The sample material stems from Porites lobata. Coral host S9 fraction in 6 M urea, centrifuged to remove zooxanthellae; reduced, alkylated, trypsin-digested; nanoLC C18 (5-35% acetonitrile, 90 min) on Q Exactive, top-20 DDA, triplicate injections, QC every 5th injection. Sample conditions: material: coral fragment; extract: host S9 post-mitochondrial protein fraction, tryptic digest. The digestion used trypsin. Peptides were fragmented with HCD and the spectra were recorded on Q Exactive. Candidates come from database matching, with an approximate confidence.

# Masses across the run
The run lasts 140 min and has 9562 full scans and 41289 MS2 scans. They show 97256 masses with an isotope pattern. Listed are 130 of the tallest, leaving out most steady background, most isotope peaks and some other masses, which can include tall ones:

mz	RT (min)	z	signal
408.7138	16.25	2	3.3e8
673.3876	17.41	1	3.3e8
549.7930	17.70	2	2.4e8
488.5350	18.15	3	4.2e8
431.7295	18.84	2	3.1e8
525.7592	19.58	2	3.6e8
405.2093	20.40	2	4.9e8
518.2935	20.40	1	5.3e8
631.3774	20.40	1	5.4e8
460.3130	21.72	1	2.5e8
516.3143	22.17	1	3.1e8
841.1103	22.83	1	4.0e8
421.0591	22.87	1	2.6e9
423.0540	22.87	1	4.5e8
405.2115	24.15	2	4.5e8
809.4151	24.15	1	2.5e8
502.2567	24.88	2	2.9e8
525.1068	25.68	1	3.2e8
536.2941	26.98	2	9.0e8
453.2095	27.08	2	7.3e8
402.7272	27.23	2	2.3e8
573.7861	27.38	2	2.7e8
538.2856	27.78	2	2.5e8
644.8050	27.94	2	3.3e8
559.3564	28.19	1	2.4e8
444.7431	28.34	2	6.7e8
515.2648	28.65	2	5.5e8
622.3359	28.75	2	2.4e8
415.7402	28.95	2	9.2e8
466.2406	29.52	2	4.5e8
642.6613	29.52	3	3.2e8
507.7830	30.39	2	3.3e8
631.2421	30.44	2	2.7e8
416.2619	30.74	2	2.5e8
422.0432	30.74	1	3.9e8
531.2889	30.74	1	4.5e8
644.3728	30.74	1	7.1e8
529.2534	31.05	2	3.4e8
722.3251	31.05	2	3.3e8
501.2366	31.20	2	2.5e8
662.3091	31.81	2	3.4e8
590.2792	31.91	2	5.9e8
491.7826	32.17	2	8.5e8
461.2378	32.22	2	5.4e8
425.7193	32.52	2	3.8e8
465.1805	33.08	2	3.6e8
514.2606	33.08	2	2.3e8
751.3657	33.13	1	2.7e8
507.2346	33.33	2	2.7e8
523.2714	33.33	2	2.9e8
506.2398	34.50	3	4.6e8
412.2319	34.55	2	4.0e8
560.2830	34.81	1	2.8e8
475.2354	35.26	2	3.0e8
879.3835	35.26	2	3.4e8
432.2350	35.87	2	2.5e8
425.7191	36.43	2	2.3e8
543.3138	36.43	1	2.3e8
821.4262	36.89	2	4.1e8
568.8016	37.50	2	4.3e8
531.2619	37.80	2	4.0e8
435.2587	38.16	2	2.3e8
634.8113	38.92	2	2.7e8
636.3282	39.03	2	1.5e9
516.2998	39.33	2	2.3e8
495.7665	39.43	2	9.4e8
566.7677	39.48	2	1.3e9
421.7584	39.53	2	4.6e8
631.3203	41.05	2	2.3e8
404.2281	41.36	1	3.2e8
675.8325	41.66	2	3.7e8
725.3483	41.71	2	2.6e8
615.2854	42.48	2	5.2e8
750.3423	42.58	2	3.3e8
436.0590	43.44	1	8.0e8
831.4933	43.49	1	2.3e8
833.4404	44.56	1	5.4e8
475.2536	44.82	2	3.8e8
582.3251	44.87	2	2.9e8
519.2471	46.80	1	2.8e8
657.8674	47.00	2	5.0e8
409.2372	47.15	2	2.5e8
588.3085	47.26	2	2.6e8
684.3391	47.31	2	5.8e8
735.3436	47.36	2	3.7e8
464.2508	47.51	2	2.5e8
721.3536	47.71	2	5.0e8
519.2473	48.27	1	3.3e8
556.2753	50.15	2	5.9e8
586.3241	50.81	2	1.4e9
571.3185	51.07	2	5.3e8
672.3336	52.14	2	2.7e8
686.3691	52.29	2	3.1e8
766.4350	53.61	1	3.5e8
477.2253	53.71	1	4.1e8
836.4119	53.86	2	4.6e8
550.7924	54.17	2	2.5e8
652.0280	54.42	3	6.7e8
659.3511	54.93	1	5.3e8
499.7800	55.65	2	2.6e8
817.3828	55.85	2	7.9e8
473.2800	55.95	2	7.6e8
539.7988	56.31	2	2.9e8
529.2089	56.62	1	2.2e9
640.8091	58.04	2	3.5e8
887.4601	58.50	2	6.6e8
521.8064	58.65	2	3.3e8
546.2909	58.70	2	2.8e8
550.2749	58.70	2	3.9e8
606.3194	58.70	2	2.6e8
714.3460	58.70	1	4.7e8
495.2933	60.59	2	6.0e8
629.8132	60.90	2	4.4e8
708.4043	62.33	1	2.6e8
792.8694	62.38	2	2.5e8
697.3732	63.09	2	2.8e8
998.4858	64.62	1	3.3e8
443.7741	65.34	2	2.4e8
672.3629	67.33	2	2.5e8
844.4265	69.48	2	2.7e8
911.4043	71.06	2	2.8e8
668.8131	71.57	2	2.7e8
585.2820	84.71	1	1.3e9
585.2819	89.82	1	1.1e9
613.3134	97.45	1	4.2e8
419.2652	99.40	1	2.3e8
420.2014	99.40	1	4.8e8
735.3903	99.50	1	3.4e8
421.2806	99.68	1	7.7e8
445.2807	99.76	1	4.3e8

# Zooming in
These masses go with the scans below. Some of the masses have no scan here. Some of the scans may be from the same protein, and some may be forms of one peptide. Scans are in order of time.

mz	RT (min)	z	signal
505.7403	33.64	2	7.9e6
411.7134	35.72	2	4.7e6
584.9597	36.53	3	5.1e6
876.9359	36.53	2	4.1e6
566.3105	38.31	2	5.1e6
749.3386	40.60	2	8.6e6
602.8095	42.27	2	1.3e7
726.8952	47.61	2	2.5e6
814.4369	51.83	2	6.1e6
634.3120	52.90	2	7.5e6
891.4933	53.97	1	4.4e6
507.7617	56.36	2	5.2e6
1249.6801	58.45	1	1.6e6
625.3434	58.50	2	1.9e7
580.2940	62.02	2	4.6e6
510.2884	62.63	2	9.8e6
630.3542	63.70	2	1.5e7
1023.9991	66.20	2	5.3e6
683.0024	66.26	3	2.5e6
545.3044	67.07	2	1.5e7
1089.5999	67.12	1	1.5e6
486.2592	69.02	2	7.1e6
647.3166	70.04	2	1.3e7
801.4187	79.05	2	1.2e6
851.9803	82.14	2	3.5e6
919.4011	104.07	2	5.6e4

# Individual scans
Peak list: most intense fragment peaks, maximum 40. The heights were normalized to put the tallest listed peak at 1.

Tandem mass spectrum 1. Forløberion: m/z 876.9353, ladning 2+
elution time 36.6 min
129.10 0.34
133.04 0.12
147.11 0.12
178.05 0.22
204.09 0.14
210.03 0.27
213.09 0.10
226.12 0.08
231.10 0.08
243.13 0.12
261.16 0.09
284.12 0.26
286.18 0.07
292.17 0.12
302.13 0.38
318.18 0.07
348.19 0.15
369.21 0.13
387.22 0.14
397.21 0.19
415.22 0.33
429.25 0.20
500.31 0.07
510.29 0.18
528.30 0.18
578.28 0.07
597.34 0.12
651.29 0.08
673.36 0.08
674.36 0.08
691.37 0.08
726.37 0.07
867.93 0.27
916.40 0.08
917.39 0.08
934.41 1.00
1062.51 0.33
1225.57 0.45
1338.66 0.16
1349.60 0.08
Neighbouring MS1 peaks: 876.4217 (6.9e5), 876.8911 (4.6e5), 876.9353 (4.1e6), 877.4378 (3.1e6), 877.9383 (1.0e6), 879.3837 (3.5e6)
Ion assignments:
| m/z | ion |
|---|---|
| 147.11 | y1 |
| 261.16 | y2 |
| 348.19 | y3 |
| 651.29 | y6 |
| 934.41 | y9 |
| 1062.51 | y10 |
| 1225.57 | y11 |
| 1338.66 | y12 |
| 726.37 | y13++ |
| 231.10 | b2 |
| 302.13 | b3 |
| 415.22 | b4 |
| 528.30 | b5 |
| 691.37 | b6 |
| 129.10 | y1-H2O |
| 916.40 | y9-H2O |
| 917.39 | y9-NH3 |
| 213.09 | b2-H2O |
| 284.12 | b3-H2O |
| 397.21 | b4-H2O |
| 510.29 | b5-H2O |
| 673.36 | b6-H2O |
| 387.22 | a4 |
| 500.31 | a5 |
| 867.93 | p-H2O++ |
| 286.18 | internal-TAL |
| 292.17 | internal-YK |
Assignment: ETALLYKPGESSESNK
Confidence in the match: 99%

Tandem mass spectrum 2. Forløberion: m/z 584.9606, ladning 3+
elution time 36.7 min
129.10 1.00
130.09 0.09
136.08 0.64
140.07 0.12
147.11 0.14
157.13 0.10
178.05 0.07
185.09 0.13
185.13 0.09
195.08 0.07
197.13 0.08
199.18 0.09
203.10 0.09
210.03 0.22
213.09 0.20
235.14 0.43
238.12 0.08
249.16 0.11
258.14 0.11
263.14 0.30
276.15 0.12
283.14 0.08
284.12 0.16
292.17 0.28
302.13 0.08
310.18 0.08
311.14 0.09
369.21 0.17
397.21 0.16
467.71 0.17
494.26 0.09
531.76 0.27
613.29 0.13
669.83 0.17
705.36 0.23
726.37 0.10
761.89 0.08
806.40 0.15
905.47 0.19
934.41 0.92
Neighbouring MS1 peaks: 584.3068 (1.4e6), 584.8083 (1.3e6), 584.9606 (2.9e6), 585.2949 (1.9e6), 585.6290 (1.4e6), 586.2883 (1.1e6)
Same neutral mass as scan 1, in a different charge state and at about the same time. Recurring here: that scan's b3, y1, y9 and y13++.
Ion assignments:
| m/z | ion |
|---|---|
| 147.11 | y1 |
| 934.41 | y9 |
| 467.71 | y9++ |
| 531.76 | y10++ |
| 613.29 | y11++ |
| 669.83 | y12++ |
| 726.37 | y13++ |
| 761.89 | y14++ |
| 302.13 | b3 |
| 129.10 | y1-H2O |
| 130.09 | y1-NH3 |
| 213.09 | b2-H2O |
| 284.12 | b3-H2O |
| 397.21 | b4-H2O |
| 203.10 | a2 |
| 157.13 | internal-AL-CO |
| 185.13 | internal-AL |
| 292.17 | internal-YK |
| 136.08 | imm Y |
Assignment: ETALLYKPGESSESNK
Confidence in the match: 90%
Another precursor seems to contribute: VYVTPNPSYK [z=2] - b2 263.14, y2 310.18, y4 494.26, y6 705.36, y7 806.40, y8 905.47

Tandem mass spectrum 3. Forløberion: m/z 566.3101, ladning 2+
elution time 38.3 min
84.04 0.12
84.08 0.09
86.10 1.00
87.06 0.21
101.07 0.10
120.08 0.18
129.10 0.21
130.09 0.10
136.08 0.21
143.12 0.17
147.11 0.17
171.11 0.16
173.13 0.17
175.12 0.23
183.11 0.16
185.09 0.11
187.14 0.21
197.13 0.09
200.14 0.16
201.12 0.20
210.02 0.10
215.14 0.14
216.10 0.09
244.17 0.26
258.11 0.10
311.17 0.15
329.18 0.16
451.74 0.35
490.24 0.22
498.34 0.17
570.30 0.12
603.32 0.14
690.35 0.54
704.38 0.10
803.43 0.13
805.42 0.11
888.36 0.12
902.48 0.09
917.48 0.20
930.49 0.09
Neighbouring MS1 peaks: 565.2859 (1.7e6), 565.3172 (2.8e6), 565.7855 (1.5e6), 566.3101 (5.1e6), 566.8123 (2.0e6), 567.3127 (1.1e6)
Ion assignments:
| m/z | ion |
|---|---|
| 175.12 | y1 |
| 490.24 | y4 |
| 603.32 | y5 |
| 690.35 | y6 |
| 803.43 | y7 |
| 917.48 | y8 |
| 215.14 | b2 |
| 329.18 | b3 |
| 197.13 | b2-H2O |
| 311.17 | b3-H2O |
| 187.14 | a2 |
| 173.13 | internal-LS-CO |
| 183.11 | internal-LS-H2O |
| 201.12 | internal-LS |
| 216.10 | internal-TN |
| 86.10 | imm L/I |
| 87.06 | imm N |
Assignment: LTNLSLSNNR
Confidence in the match: 99%

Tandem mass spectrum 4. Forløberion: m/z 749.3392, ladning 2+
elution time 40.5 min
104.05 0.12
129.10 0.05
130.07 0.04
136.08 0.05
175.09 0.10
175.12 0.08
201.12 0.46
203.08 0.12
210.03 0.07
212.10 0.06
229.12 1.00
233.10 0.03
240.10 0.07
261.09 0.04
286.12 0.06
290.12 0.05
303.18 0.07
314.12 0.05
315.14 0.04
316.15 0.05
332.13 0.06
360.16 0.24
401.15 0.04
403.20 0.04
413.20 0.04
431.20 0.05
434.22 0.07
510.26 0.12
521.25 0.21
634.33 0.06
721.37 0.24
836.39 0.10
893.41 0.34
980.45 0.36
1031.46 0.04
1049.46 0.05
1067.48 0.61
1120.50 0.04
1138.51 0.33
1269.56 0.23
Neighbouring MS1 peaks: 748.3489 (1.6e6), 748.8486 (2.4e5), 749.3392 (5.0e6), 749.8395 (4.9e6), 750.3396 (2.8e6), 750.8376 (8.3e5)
Ion assignments:
| m/z | ion |
|---|---|
| 175.12 | y1 |
| 303.18 | y2 |
| 434.22 | y3 |
| 521.25 | y4 |
| 634.33 | y5 |
| 721.37 | y6 |
| 836.39 | y7 |
| 893.41 | y8 |
| 980.45 | y9 |
| 1067.48 | y10 |
| 1138.51 | y11 |
| 1269.56 | y12 |
| 229.12 | b2 |
| 360.16 | b3 |
| 431.20 | b4 |
| 1049.46 | y10-H2O |
| 1120.50 | y11-H2O |
| 201.12 | a2 |
| 403.20 | a4 |
| 175.09 | internal-MA-CO |
| 203.08 | internal-MA |
| 233.10 | internal-EM-CO |
| 261.09 | internal-EM |
| 290.12 | internal-MAS |
| 314.12 | internal-EMA-H2O |
| 316.15 | internal-DSL |
| 332.13 | internal-EMA |
| 104.05 | imm M |
Assignment: VEMASSGDSLSMQR
Confidence in the match: 99%

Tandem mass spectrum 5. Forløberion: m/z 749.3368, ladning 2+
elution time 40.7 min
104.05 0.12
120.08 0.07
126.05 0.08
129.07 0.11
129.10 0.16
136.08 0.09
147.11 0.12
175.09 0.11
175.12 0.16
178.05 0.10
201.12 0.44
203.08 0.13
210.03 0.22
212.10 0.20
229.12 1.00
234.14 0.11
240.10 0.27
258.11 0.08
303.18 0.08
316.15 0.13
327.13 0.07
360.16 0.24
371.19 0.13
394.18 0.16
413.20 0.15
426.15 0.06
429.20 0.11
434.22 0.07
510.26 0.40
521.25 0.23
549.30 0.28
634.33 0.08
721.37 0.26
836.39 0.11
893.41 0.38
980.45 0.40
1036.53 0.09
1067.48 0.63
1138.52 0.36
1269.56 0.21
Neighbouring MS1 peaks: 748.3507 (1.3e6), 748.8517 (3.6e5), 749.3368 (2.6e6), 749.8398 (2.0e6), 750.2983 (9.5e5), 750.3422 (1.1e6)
Same precursor as scan 4 and at about the same time. Shared peaks include that scan's y5, y6, y7, y8, y9, y10, y11 and y12.
Ion assignments:
| m/z | ion |
|---|---|
| 175.12 | y1 |
| 303.18 | y2 |
| 434.22 | y3 |
| 521.25 | y4 |
| 634.33 | y5 |
| 721.37 | y6 |
| 836.39 | y7 |
| 893.41 | y8 |
| 980.45 | y9 |
| 1067.48 | y10 |
| 1138.52 | y11 |
| 1269.56 | y12 |
| 229.12 | b2 |
| 360.16 | b3 |
| 201.12 | a2 |
| 175.09 | internal-MA-CO |
| 203.08 | internal-MA |
| 316.15 | internal-DSL |
| 104.05 | imm M |
Assignment: VEMASSGDSLSMQR
Confidence in the match: 99%

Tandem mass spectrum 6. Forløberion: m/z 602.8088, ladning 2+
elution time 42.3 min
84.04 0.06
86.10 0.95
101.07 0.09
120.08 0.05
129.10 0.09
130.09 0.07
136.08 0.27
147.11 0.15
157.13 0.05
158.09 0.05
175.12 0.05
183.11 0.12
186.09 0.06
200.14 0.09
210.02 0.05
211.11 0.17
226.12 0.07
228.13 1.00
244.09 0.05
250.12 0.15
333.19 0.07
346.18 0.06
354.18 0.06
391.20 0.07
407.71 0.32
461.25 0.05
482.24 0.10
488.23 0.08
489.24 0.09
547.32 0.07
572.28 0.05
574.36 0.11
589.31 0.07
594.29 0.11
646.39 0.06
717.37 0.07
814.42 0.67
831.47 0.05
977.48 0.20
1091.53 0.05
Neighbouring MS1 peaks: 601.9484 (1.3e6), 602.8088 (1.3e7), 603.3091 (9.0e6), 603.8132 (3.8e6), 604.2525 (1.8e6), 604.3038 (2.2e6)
Ion assignments:
| m/z | ion |
|---|---|
| 147.11 | y1 |
| 333.19 | y2 |
| 461.25 | y3 |
| 589.31 | y4 |
| 717.37 | y5 |
| 814.42 | y6 |
| 407.71 | y6++ |
| 977.48 | y7 |
| 489.24 | y7++ |
| 1091.53 | y8 |
| 228.13 | b2 |
| 391.20 | b3 |
| 129.10 | y1-H2O |
| 130.09 | y1-NH3 |
| 572.28 | y4-NH3 |
| 211.11 | b2-NH3 |
| 200.14 | a2 |
| 594.29 | p-NH3++ |
| 226.12 | internal-PQ |
| 354.18 | internal-PQQ |
| 482.24 | internal-PQQQ |
| 84.04 | imm Q-NH3 |
| 86.10 | imm L/I |
| 101.07 | imm Q |
| 136.08 | imm Y |
Assignment: INYPQQQWK
Confidence in the match: 99%

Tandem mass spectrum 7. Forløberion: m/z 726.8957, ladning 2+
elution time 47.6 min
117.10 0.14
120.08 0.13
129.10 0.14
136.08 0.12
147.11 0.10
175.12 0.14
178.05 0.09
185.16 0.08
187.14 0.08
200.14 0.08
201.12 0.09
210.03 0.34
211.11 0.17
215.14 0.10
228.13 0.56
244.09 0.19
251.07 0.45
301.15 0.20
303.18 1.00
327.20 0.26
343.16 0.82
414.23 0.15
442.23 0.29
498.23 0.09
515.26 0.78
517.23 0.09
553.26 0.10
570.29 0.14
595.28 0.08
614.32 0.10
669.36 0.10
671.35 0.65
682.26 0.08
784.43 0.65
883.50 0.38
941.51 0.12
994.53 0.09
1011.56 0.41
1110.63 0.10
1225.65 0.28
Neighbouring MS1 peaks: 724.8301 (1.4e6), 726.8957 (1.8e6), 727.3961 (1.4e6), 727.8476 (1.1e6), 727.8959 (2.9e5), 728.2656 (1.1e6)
Ion assignments:
| m/z | ion |
|---|---|
| 175.12 | y1 |
| 303.18 | y2 |
| 515.26 | y4 |
| 614.32 | y5 |
| 671.35 | y6 |
| 784.43 | y7 |
| 883.50 | y8 |
| 1011.56 | y9 |
| 1110.63 | y10 |
| 1225.65 | y11 |
| 228.13 | b2 |
| 343.16 | b3 |
| 442.23 | b4 |
| 570.29 | b5 |
| 669.36 | b6 |
| 498.23 | y4-NH3 |
| 994.53 | y9-NH3 |
| 211.11 | b2-NH3 |
| 553.26 | b5-NH3 |
| 200.14 | a2 |
| 414.23 | a4 |
| 244.09 | internal-QD |
| 327.20 | internal-VQV |
Assignment: VQDVQVIGVPDQR
Confidence in the match: 99%

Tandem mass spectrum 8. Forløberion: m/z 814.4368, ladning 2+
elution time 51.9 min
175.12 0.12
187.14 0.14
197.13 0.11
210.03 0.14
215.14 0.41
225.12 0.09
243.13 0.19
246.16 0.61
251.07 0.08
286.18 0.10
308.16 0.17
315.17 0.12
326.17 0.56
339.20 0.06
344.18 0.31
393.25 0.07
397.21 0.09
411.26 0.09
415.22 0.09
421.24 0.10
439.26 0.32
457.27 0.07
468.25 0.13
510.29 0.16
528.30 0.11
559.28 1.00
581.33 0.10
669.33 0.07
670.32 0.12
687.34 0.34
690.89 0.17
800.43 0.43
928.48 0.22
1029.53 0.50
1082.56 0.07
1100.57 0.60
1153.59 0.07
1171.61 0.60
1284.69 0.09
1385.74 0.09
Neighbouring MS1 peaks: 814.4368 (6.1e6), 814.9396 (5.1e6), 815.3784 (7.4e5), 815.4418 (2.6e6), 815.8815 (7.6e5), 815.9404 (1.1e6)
Ion assignments:
| m/z | ion |
|---|---|
| 175.12 | y1 |
| 246.16 | y2 |
| 559.28 | y5 |
| 687.34 | y6 |
| 800.43 | y7 |
| 928.48 | y8 |
| 1029.53 | y9 |
| 1100.57 | y10 |
| 1171.61 | y11 |
| 1284.69 | y12 |
| 1385.74 | y13 |
| 243.13 | b2 |
| 344.18 | b3 |
| 457.27 | b4 |
| 528.30 | b5 |
| 669.33 | y6-H2O |
| 670.32 | y6-NH3 |
| 1082.56 | y10-H2O |
| 1153.59 | y11-H2O |
| 225.12 | b2-H2O |
| 326.17 | b3-H2O |
| 439.26 | b4-H2O |
| 510.29 | b5-H2O |
| 581.33 | b6-H2O |
| 215.14 | a2 |
| 286.18 | internal-TIA |
| 339.20 | internal-LQP |
Assignment: EITIAATQLQPTDAR
Confidence in the match: 99%

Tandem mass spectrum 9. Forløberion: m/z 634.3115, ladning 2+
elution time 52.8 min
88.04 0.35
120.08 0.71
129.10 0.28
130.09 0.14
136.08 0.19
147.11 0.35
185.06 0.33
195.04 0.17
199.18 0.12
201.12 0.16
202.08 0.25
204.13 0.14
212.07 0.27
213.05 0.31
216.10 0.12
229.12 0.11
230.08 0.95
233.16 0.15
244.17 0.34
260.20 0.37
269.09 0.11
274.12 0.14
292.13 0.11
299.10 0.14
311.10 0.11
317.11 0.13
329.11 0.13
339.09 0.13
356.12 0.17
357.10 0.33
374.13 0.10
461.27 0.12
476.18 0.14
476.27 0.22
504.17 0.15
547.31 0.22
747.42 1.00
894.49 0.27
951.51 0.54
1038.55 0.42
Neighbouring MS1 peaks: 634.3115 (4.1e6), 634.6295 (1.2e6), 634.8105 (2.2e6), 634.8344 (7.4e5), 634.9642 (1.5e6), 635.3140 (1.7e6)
Ion assignments:
| m/z | ion |
|---|---|
| 147.11 | y1 |
| 260.20 | y2 |
| 476.27 | y4 |
| 547.31 | y5 |
| 747.42 | y7 |
| 894.49 | y8 |
| 951.51 | y9 |
| 1038.55 | y10 |
| 230.08 | b2 |
| 317.11 | b3 |
| 374.13 | b4 |
| 129.10 | y1-H2O |
| 130.09 | y1-NH3 |
| 212.07 | b2-H2O |
| 213.05 | b2-NH3 |
| 299.10 | b3-H2O |
| 356.12 | b4-H2O |
| 357.10 | b4-NH3 |
| 504.17 | b5-NH3 |
| 88.04 | a1 |
| 202.08 | a2 |
| 201.12 | internal-IS |
| 274.12 | internal-SGF-H2O |
| 292.13 | internal-SGF |
| 120.08 | imm F |
Assignment: DNSGFISASELK
Confidence in the match: 99%

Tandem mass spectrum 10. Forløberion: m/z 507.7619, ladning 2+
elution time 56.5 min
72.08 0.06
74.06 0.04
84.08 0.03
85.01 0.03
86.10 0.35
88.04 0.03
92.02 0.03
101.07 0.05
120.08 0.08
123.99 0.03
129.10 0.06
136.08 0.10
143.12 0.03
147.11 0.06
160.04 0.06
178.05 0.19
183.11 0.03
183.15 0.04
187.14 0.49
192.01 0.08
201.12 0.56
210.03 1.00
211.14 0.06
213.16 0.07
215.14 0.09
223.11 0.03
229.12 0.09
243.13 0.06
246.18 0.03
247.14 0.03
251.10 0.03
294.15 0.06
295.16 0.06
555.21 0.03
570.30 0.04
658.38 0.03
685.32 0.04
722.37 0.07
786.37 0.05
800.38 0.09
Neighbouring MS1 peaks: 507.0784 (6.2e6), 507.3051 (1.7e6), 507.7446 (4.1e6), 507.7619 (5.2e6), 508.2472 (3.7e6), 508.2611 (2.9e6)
Ion assignments:
| m/z | ion |
|---|---|
| 147.11 | y1 |
| 246.18 | y2 |
| 201.12 | b2 |
| 129.10 | y1-H2O |
| 183.11 | b2-H2O |
| 72.08 | imm V |
| 84.08 | imm K-NH3 |
| 86.10 | imm L/I |
| 120.08 | imm F |
| 136.08 | imm Y |
Assignment: ISYEEFVK
Confidence in the match: 30%

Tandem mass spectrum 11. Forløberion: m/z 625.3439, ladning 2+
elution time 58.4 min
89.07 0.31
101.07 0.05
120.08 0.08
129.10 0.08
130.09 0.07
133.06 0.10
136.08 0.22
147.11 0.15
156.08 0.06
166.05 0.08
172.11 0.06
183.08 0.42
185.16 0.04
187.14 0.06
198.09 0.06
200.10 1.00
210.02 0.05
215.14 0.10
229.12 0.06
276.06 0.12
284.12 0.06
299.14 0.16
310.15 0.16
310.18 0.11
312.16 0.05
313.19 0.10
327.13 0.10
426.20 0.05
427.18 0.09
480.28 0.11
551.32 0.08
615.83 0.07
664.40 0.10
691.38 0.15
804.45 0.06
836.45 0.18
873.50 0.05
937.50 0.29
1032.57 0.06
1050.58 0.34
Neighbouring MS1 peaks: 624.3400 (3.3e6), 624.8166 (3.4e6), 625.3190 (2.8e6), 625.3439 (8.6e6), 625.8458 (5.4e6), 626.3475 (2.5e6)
Ion assignments:
| m/z | ion |
|---|---|
| 147.11 | y1 |
| 310.18 | y2 |
| 480.28 | y4 |
| 551.32 | y5 |
| 664.40 | y6 |
| 836.45 | y8 |
| 937.50 | y9 |
| 1050.58 | y10 |
| 200.10 | b2 |
| 313.19 | b3 |
| 129.10 | y1-H2O |
| 130.09 | y1-NH3 |
| 1032.57 | y10-H2O |
| 183.08 | b2-NH3 |
| 172.11 | a2 |
| 187.14 | internal-LT-CO |
| 215.14 | internal-LT |
| 229.12 | internal-DL |
| 101.07 | imm Q |
| 136.08 | imm Y |
Assignment: AQLTGDLAGLYK
Confidence in the match: 99%

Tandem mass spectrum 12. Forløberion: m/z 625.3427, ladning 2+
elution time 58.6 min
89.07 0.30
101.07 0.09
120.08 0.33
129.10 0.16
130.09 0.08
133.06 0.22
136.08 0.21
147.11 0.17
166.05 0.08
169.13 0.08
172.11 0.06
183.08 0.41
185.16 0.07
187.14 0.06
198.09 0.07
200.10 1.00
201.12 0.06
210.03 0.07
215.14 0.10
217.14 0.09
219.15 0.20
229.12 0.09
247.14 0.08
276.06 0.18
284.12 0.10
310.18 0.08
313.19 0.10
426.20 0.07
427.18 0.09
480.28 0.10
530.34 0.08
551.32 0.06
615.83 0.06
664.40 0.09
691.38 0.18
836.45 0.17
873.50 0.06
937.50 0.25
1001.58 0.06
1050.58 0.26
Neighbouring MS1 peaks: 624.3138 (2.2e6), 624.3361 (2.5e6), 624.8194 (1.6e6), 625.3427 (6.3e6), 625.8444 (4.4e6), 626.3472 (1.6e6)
Same precursor as scan 11 and at about the same time. The peaks in common include that scan's y1, y2, y4, y5, y6, y8, y9 and y10.
Ion assignments:
| m/z | ion |
|---|---|
| 147.11 | y1 |
| 310.18 | y2 |
| 480.28 | y4 |
| 551.32 | y5 |
| 664.40 | y6 |
| 836.45 | y8 |
| 937.50 | y9 |
| 1050.58 | y10 |
| 200.10 | b2 |
| 313.19 | b3 |
| 129.10 | y1-H2O |
| 130.09 | y1-NH3 |
| 183.08 | b2-NH3 |
| 172.11 | a2 |
| 187.14 | internal-LT-CO |
| 201.12 | internal-DL-CO |
| 215.14 | internal-LT |
| 229.12 | internal-DL |
| 101.07 | imm Q |
| 136.08 | imm Y |
Assignment: AQLTGDLAGLYK
Confidence in the match: 99%

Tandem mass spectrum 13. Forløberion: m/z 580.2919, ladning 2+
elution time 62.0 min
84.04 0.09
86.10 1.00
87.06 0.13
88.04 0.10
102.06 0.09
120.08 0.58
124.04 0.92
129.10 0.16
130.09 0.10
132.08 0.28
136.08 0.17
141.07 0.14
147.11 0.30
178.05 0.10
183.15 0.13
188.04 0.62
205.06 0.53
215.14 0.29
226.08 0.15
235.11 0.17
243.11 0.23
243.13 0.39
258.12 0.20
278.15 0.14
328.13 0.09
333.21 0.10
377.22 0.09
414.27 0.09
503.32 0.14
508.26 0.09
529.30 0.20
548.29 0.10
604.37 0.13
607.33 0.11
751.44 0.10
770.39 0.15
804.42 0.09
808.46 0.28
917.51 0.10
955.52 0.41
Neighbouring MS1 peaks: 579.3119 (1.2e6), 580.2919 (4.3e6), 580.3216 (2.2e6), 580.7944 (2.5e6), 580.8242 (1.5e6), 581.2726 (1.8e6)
Ion assignments:
| m/z | ion |
|---|---|
| 147.11 | y1 |
| 278.15 | y2 |
| 377.22 | y3 |
| 508.26 | y4 |
| 607.33 | y5 |
| 770.39 | y6 |
| 243.11 | b2 |
| 129.10 | y1-H2O |
| 130.09 | y1-NH3 |
| 226.08 | b2-NH3 |
| 87.06 | a1 |
| 84.04 | imm Q-NH3 |
| 120.08 | imm F |
| 136.08 | imm Y |
Assignment: NQFYVMVMK
Confidence in the match: 90%

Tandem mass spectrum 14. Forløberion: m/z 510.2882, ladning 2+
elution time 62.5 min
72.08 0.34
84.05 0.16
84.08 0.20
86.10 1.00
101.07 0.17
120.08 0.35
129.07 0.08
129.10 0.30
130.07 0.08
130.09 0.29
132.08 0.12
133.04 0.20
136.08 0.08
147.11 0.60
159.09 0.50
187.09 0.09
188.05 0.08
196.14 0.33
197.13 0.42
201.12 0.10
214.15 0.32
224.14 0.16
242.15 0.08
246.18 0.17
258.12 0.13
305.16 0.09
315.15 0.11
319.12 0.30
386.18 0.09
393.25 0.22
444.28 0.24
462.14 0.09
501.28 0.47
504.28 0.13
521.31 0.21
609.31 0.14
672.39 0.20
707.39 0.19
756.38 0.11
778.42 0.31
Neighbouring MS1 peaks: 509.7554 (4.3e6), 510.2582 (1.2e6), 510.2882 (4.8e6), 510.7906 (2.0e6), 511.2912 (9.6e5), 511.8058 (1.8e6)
Ion assignments:
| m/z | ion |
|---|---|
| 147.11 | y1 |
| 246.18 | y2 |
| 393.25 | y3 |
| 521.31 | y4 |
| 707.39 | y5 |
| 778.42 | y6 |
| 242.15 | b2 |
| 129.10 | y1-H2O |
| 130.09 | y1-NH3 |
| 504.28 | y4-NH3 |
| 224.14 | b2-H2O |
| 609.31 | b5-H2O |
| 756.38 | b6-H2O |
| 101.07 | a1 |
| 214.15 | a2 |
| 501.28 | p-H2O++ |
| 258.12 | internal-AW |
| 315.15 | internal-WQ |
| 386.18 | internal-AWQ |
| 72.08 | imm V |
| 84.05 | imm Q-NH3 |
| 84.08 | imm K-NH3 |
| 86.10 | imm L/I |
| 120.08 | imm F |
| 159.09 | imm W |
Assignment: QLAWQFVK
Confidence in the match: 99%

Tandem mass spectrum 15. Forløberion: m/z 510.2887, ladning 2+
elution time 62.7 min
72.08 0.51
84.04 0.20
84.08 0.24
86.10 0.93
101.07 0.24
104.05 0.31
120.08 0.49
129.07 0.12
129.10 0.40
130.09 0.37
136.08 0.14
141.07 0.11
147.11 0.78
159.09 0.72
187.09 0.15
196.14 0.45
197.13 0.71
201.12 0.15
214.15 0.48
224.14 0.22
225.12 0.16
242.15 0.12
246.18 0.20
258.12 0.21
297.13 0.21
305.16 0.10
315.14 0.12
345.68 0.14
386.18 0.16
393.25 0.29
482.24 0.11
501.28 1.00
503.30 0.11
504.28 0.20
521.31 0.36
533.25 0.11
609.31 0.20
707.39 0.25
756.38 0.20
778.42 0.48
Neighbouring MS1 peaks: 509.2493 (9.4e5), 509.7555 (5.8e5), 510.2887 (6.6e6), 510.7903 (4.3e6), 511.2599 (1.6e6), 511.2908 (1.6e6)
Same precursor as scan 14 and at about the same time. The peaks in common include scan 14's b2, y1, y2, y3, y4, y5 and y6.
Ion assignments:
| m/z | ion |
|---|---|
| 147.11 | y1 |
| 246.18 | y2 |
| 393.25 | y3 |
| 521.31 | y4 |
| 707.39 | y5 |
| 778.42 | y6 |
| 242.15 | b2 |
| 129.10 | y1-H2O |
| 130.09 | y1-NH3 |
| 503.30 | y4-H2O |
| 504.28 | y4-NH3 |
| 345.68 | y5-NH3++ |
| 224.14 | b2-H2O |
| 225.12 | b2-NH3 |
| 482.24 | b4-NH3 |
| 609.31 | b5-H2O |
| 756.38 | b6-H2O |
| 101.07 | a1 |
| 214.15 | a2 |
| 501.28 | p-H2O++ |
| 258.12 | internal-AW |
| 315.14 | internal-WQ |
| 386.18 | internal-AWQ |
| 533.25 | internal-AWQF |
| 72.08 | imm V |
| 84.04 | imm Q-NH3 |
| 84.08 | imm K-NH3 |
| 86.10 | imm L/I |
| 120.08 | imm F |
| 159.09 | imm W |
Assignment: QLAWQFVK
Confidence in the match: 99%

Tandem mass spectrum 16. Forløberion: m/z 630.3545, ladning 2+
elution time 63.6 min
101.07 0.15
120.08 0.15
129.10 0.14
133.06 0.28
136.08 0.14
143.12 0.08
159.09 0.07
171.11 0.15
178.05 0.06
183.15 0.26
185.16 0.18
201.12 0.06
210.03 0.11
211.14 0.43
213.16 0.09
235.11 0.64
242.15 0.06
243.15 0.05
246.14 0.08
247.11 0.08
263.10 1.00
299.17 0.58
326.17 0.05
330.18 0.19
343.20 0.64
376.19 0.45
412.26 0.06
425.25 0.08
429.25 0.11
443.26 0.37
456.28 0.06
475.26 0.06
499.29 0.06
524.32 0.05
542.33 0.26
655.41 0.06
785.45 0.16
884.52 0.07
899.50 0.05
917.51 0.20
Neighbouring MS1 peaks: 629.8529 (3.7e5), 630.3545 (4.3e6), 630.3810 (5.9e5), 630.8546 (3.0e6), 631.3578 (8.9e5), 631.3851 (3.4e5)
Ion assignments:
| m/z | ion |
|---|---|
| 133.06 | y1 |
| 246.14 | y2 |
| 343.20 | y3 |
| 456.28 | y4 |
| 785.45 | y7 |
| 884.52 | y8 |
| 263.10 | b2 |
| 376.19 | b3 |
| 475.26 | b4 |
| 917.51 | b8 |
| 326.17 | y3-NH3 |
| 899.50 | b8-H2O |
| 235.11 | a2 |
| 183.15 | internal-IP-CO |
| 185.16 | internal-LV-CO |
| 211.14 | internal-IP |
| 213.16 | internal-LV |
| 243.15 | internal-NK |
| 330.18 | internal-SNK |
| 429.25 | internal-VSNK |
| 443.26 | internal-SNKI |
| 120.08 | imm F |
Assignment: DFLVSNKIPLN
Confidence in the match: 90%
Alternative assignments: DFLVSKNIPLN - 5%

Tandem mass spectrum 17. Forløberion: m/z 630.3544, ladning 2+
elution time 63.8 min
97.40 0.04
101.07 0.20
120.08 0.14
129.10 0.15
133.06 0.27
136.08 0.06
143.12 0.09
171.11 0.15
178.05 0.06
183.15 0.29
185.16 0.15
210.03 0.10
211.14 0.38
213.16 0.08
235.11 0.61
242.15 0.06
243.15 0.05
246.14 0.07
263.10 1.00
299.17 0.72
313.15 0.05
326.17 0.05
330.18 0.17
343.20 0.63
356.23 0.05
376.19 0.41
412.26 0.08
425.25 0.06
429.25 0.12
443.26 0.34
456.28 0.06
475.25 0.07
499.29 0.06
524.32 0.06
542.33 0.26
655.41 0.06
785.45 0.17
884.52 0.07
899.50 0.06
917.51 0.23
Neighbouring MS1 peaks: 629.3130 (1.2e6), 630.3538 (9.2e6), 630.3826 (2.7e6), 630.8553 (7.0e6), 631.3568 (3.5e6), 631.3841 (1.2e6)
Same precursor as scan 16 and at about the same time. The peaks in common include that scan's b4, b8, y1, y2, y3, y4, y7 and y8.
Ion assignments:
| m/z | ion |
|---|---|
| 133.06 | y1 |
| 246.14 | y2 |
| 343.20 | y3 |
| 456.28 | y4 |
| 785.45 | y7 |
| 884.52 | y8 |
| 263.10 | b2 |
| 376.19 | b3 |
| 475.25 | b4 |
| 917.51 | b8 |
| 326.17 | y3-NH3 |
| 899.50 | b8-H2O |
| 235.11 | a2 |
| 183.15 | internal-IP-CO |
| 185.16 | internal-LV-CO |
| 211.14 | internal-IP |
| 213.16 | internal-LV |
| 243.15 | internal-NK |
| 330.18 | internal-SNK |
| 356.23 | internal-NKI |
| 429.25 | internal-VSNK |
| 443.26 | internal-SNKI |
| 120.08 | imm F |
Assignment: DFLVSNKIPLN
Confidence in the match: 90%
Alternative assignments: DFLVSKNIPLN - 5%

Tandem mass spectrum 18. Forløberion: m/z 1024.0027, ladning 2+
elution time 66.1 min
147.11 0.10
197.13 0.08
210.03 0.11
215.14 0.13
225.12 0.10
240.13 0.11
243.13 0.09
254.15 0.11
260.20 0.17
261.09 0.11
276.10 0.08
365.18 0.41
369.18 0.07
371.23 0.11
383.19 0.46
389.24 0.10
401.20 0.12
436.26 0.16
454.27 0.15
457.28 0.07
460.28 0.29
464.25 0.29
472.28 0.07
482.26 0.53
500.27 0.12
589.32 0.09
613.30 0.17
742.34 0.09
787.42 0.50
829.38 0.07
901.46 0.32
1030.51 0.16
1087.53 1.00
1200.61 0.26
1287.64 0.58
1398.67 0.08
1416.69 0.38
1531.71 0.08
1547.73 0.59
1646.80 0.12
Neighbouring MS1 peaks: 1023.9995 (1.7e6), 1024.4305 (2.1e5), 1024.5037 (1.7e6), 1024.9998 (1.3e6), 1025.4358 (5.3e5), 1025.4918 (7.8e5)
Ion assignments:
| m/z | ion |
|---|---|
| 147.11 | y1 |
| 260.20 | y2 |
| 389.24 | y3 |
| 460.28 | y4 |
| 589.32 | y5 |
| 787.42 | y7 |
| 901.46 | y8 |
| 1030.51 | y9 |
| 1087.53 | y10 |
| 1200.61 | y11 |
| 1287.64 | y12 |
| 1416.69 | y13 |
| 1547.73 | y14 |
| 1646.80 | y15 |
| 243.13 | b2 |
| 401.20 | b4 |
| 500.27 | b5 |
| 371.23 | y3-H2O |
| 1398.67 | y13-H2O |
| 225.12 | b2-H2O |
| 383.19 | b4-H2O |
| 482.26 | b5-H2O |
| 613.30 | b6-H2O |
| 742.34 | b7-H2O |
| 829.38 | b8-H2O |
| 215.14 | a2 |
| 472.28 | a5 |
| 261.09 | internal-ME |
Assignment: ELGTVMESLGENPTEAELK
Confidence in the match: 99%

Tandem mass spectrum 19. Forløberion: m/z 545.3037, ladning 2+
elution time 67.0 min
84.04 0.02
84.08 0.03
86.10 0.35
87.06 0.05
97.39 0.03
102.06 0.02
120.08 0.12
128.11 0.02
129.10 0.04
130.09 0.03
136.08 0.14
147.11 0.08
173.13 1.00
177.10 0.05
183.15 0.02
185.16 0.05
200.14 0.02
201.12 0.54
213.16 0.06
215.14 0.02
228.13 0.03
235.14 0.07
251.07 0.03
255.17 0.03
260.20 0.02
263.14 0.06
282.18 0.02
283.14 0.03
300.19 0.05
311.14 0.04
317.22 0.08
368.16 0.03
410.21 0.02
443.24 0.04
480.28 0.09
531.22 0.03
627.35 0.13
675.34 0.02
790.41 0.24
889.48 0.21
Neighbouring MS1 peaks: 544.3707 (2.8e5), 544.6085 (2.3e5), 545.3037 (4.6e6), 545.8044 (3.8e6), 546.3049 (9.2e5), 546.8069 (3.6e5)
Ion assignments:
| m/z | ion |
|---|---|
| 147.11 | y1 |
| 260.20 | y2 |
| 317.22 | y3 |
| 480.28 | y4 |
| 627.35 | y5 |
| 790.41 | y6 |
| 889.48 | y7 |
| 201.12 | b2 |
| 300.19 | b3 |
| 129.10 | y1-H2O |
| 130.09 | y1-NH3 |
| 282.18 | b3-H2O |
| 173.13 | a2 |
| 185.16 | internal-LV-CO |
| 213.16 | internal-LV |
| 235.14 | internal-VY-CO |
| 263.14 | internal-VY |
| 283.14 | internal-YF-CO |
| 311.14 | internal-YF |
| 368.16 | internal-FYG |
| 410.21 | internal-VYF |
| 531.22 | internal-YFYG |
| 84.08 | imm K-NH3 |
| 86.10 | imm L/I |
| 120.08 | imm F |
| 136.08 | imm Y |
Assignment: SLVYFYGIK
Confidence in the match: 99%

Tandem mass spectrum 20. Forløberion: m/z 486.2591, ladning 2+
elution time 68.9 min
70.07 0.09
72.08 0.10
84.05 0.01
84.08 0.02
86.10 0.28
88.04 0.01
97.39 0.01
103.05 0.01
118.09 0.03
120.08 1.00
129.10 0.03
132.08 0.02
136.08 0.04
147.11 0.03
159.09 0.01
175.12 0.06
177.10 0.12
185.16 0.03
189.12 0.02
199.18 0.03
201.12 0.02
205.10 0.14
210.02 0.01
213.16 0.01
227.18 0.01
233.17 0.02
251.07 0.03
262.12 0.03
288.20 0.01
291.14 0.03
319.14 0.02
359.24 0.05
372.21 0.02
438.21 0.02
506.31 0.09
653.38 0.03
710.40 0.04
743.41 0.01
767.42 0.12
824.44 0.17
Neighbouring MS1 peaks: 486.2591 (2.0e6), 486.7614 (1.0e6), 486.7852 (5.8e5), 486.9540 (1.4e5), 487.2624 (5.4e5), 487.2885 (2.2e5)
Ion assignments:
| m/z | ion |
|---|---|
| 175.12 | y1 |
| 288.20 | y2 |
| 359.24 | y3 |
| 506.31 | y4 |
| 653.38 | y5 |
| 710.40 | y6 |
| 767.42 | y7 |
| 824.44 | y8 |
| 205.10 | b2 |
| 262.12 | b3 |
| 319.14 | b4 |
| 177.10 | a2 |
| 291.14 | a4 |
| 86.10 | imm L/I |
| 120.08 | imm F |
Assignment: FGGGFFAIR
Confidence in the match: 99%

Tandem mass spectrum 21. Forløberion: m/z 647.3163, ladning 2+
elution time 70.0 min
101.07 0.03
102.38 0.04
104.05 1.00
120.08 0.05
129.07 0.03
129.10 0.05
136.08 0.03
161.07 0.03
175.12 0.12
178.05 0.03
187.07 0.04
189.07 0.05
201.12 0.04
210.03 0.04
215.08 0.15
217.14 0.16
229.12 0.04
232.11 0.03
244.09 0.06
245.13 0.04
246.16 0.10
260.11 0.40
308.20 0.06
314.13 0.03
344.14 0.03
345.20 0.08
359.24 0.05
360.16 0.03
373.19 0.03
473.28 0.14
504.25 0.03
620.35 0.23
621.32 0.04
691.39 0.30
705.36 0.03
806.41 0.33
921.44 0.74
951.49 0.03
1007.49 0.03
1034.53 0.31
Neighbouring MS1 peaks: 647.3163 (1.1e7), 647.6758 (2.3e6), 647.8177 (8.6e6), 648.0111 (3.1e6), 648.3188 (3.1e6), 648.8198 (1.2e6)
Ion assignments:
| m/z | ion |
|---|---|
| 175.12 | y1 |
| 246.16 | y2 |
| 359.24 | y3 |
| 473.28 | y4 |
| 620.35 | y5 |
| 691.39 | y6 |
| 806.41 | y7 |
| 921.44 | y8 |
| 1034.53 | y9 |
| 129.07 | b2 |
| 260.11 | b3 |
| 373.19 | b4 |
| 101.07 | a2 |
| 232.11 | a3 |
| 345.20 | a4 |
| 161.07 | internal-GM-CO |
| 187.07 | internal-DA |
| 189.07 | internal-GM |
| 201.12 | internal-LD-CO |
| 217.14 | internal-ML-CO |
| 229.12 | internal-LD |
| 245.13 | internal-ML |
| 344.14 | internal-LDD |
| 360.16 | internal-MLD |
| 104.05 | imm M |
| 120.08 | imm F |
Assignment: AGMLDDAFNLAR
Confidence in the match: 99%

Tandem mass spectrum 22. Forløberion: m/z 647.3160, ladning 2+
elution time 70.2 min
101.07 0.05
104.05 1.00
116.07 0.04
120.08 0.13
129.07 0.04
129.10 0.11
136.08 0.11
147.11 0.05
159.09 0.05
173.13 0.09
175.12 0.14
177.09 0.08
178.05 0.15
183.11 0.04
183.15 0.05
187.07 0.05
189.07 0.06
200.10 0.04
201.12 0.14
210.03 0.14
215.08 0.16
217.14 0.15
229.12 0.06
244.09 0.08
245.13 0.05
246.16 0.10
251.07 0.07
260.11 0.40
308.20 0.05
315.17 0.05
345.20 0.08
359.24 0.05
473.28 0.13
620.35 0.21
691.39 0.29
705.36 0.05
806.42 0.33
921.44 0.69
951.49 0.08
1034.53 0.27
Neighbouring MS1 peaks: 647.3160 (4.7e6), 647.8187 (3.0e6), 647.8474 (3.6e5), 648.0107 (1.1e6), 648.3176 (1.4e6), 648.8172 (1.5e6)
Same precursor as scan 21 and at about the same time. Shared peaks include that scan's y2, y3, y4, y5, y6, y7, y8 and y9.
Ion assignments:
| m/z | ion |
|---|---|
| 175.12 | y1 |
| 246.16 | y2 |
| 359.24 | y3 |
| 473.28 | y4 |
| 620.35 | y5 |
| 691.39 | y6 |
| 806.42 | y7 |
| 921.44 | y8 |
| 1034.53 | y9 |
| 129.07 | b2 |
| 260.11 | b3 |
| 101.07 | a2 |
| 187.07 | internal-DA |
| 189.07 | internal-GM |
| 201.12 | internal-LD-CO |
| 217.14 | internal-ML-CO |
| 229.12 | internal-LD |
| 245.13 | internal-ML |
| 104.05 | imm M |
| 120.08 | imm F |
Assignment: AGMLDDAFNLAR
Confidence in the match: 99%

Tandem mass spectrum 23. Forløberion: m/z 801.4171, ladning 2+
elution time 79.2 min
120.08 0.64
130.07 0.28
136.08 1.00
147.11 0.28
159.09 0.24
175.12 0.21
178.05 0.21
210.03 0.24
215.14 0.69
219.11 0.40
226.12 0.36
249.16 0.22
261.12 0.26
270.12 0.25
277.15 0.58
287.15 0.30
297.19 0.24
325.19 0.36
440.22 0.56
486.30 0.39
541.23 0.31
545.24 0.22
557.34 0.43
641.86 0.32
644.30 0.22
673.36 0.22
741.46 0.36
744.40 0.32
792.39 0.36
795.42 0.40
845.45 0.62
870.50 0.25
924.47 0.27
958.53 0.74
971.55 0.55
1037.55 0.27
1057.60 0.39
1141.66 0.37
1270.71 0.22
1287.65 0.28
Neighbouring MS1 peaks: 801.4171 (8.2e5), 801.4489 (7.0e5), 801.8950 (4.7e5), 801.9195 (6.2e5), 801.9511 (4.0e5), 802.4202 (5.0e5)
Ion assignments:
| m/z | ion |
|---|---|
| 175.12 | y1 |
| 673.36 | y5 |
| 744.40 | y6 |
| 845.45 | y7 |
| 958.53 | y8 |
| 1057.60 | y9 |
| 641.86 | y12++ |
| 545.24 | b6 |
| 644.30 | b7 |
| 226.12 | internal-PGA |
| 325.19 | internal-PGAV |
| 120.08 | imm F |
Assignment: GFDPGAVLTAIQQER
Confidence in the match: 99%
Another precursor seems to contribute: FAIEGLTEAIAPTLR [z=2] - b2 219.11, y4 486.30, y5 557.34, y7 741.46, y8 870.50, y9 971.55, y11 1141.66, y12 1270.71

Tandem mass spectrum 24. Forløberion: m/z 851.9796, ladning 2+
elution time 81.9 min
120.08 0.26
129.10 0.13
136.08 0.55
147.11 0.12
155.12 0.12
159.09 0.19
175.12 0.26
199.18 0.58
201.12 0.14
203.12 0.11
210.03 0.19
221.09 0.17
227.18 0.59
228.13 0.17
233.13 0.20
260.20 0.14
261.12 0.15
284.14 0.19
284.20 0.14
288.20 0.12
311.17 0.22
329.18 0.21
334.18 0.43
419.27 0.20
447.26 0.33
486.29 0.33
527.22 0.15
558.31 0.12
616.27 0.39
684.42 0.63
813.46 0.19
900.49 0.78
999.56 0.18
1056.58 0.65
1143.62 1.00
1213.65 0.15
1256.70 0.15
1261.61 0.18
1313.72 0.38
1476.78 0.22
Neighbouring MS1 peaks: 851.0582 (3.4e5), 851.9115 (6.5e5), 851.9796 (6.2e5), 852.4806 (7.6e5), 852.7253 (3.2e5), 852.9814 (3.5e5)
Ion assignments:
| m/z | ion |
|---|---|
| 175.12 | y1 |
| 288.20 | y2 |
| 684.42 | y5 |
| 813.46 | y6 |
| 900.49 | y7 |
| 999.56 | y8 |
| 1056.58 | y9 |
| 1143.62 | y10 |
| 1256.70 | y11 |
| 1313.72 | y12 |
| 1476.78 | y13 |
| 227.18 | b2 |
| 447.26 | b4 |
| 199.18 | a2 |
| 419.27 | a4 |
| 201.12 | internal-LS |
| 221.09 | internal-YG |
| 284.14 | internal-PW |
| 334.18 | internal-LYG |
| 136.08 | imm Y |
| 159.09 | imm W |
Assignment: ILYGLSGVSEPWIIR
Confidence in the match: 99%

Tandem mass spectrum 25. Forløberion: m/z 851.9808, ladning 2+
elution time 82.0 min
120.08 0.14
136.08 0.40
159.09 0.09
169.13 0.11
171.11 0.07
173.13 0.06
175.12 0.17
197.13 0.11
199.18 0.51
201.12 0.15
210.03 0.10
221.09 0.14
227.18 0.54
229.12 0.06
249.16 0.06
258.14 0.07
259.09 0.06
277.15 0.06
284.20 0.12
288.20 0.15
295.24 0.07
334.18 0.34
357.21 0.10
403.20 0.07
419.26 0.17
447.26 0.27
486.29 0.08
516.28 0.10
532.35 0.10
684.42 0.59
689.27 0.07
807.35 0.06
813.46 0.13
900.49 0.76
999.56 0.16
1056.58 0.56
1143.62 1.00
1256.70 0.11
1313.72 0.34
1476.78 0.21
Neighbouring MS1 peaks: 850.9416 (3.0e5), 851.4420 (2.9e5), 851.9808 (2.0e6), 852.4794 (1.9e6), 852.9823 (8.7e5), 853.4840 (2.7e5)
Same precursor as scan 24 and at about the same time. Shared peaks include that scan's y6, y7, y8, y9, y10, y11, y12 and y13.
Ion assignments:
| m/z | ion |
|---|---|
| 175.12 | y1 |
| 288.20 | y2 |
| 684.42 | y5 |
| 813.46 | y6 |
| 900.49 | y7 |
| 999.56 | y8 |
| 1056.58 | y9 |
| 1143.62 | y10 |
| 1256.70 | y11 |
| 1313.72 | y12 |
| 1476.78 | y13 |
| 227.18 | b2 |
| 447.26 | b4 |
| 199.18 | a2 |
| 419.26 | a4 |
| 171.11 | internal-GL |
| 173.13 | internal-LS-CO |
| 201.12 | internal-LS |
| 221.09 | internal-YG |
| 249.16 | internal-LY-CO |
| 258.14 | internal-GLS |
| 277.15 | internal-LY |
| 334.18 | internal-LYG |
| 357.21 | internal-LSGV |
| 136.08 | imm Y |
| 159.09 | imm W |
Assignment: ILYGLSGVSEPWIIR
Confidence in the match: 99%

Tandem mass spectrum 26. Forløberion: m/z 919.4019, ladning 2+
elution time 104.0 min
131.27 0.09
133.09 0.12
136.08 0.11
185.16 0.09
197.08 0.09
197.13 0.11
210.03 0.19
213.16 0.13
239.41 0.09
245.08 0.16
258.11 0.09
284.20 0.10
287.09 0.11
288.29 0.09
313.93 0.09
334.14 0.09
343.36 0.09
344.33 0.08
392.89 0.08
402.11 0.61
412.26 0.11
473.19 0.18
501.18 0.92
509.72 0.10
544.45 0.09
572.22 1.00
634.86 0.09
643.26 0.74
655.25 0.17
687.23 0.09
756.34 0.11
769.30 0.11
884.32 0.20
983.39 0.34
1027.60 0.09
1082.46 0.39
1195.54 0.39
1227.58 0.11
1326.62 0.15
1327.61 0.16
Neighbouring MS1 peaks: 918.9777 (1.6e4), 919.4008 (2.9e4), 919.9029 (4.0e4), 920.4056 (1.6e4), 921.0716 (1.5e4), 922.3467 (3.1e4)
Ion assignments: no ion series assigned
Assignment: unknown

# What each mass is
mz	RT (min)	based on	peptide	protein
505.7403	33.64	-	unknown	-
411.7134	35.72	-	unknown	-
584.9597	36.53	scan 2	ETALLYKPGESSESNK	Aminopeptidase (A0ABN8Q337)
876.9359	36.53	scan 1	ETALLYKPGESSESNK	Aminopeptidase (A0ABN8Q337)
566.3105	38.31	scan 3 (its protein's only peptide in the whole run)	LTNLSLSNNR	Acidic leucine-rich nuclear phosphoprotein 32 family member A (A0ABN8MUZ7) (rests on one peptide)
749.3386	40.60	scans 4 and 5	VEMASSGDSLSMQR	Aminopeptidase (A0ABN8Q337)
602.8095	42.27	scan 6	INYPQQQWK	Aminopeptidase (A0ABN8Q337)
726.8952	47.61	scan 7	VQDVQVIGVPDQR	Medium-chain acyl-CoA ligase ACSF2, mitochondrial (A0ABN8MYQ4)
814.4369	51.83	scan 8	EITIAATQLQPTDAR	Aminopeptidase (A0ABN8Q337)
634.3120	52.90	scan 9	DNSGFISASELK	EF-hand domain-containing protein (A0ABN8R6V3)
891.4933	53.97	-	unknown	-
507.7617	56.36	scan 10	ISYEEFVK (only a guess)	EF-hand domain-containing protein (A0ABN8R6V3), if the peptide is right
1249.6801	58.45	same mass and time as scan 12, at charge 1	AQLTGDLAGLYK	Aminopeptidase (A0ABN8Q337)
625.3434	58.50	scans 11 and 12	AQLTGDLAGLYK	Aminopeptidase (A0ABN8Q337)
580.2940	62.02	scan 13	NQFYVMVMK	Aminopeptidase (A0ABN8Q337)
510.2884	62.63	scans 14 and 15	QLAWQFVK	Aminopeptidase (A0ABN8Q337)
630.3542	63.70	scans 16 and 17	DFLVSNKIPLN	Aminopeptidase (A0ABN8Q337)
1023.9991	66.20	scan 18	ELGTVMESLGENPTEAELK	EF-hand domain-containing protein (A0ABN8R6V3)
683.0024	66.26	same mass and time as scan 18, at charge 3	ELGTVMESLGENPTEAELK	EF-hand domain-containing protein (A0ABN8R6V3)
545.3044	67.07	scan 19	SLVYFYGIK	Aminopeptidase (A0ABN8Q337)
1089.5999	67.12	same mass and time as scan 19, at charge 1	SLVYFYGIK	Aminopeptidase (A0ABN8Q337)
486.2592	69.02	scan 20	FGGGFFAIR	Aminopeptidase (A0ABN8Q337)
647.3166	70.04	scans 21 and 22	AGMLDDAFNLAR	Aminopeptidase (A0ABN8Q337)
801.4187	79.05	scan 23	GFDPGAVLTAIQQER	Medium-chain acyl-CoA ligase ACSF2, mitochondrial (A0ABN8MYQ4)
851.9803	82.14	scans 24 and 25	ILYGLSGVSEPWIIR	Aminopeptidase (A0ABN8Q337)
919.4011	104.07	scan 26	unknown	-

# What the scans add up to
- Scans 1, 2, 4, 5, 6, 8, 11, 12, 13, 14, 15, 16, 17, 19, 20, 21, 22, 24 and 25: 12 peptides of Aminopeptidase (PLOB_00050106, A0ABN8Q337). These scans cover residues 115-128, 135-143, 160-171, 180-194, 334-349, 601-609, 628-639, 757-765, 791-805, 838-845, 855-863 and 925-935 of its 935 residues.
- Scans 7 and 23: 2 peptides of Medium-chain acyl-CoA ligase ACSF2, mitochondrial (PLOB_00042775, A0ABN8MYQ4). These scans cover residues 333-347 and 532-544 of its 612 residues.
- Scans 9 and 18: 2 peptides of EF-hand domain-containing protein (PLOB_00014173, A0ABN8R6V3). These scans cover residues 33-51 and 98-109 of its 150 residues. Scan 10 may belong here too.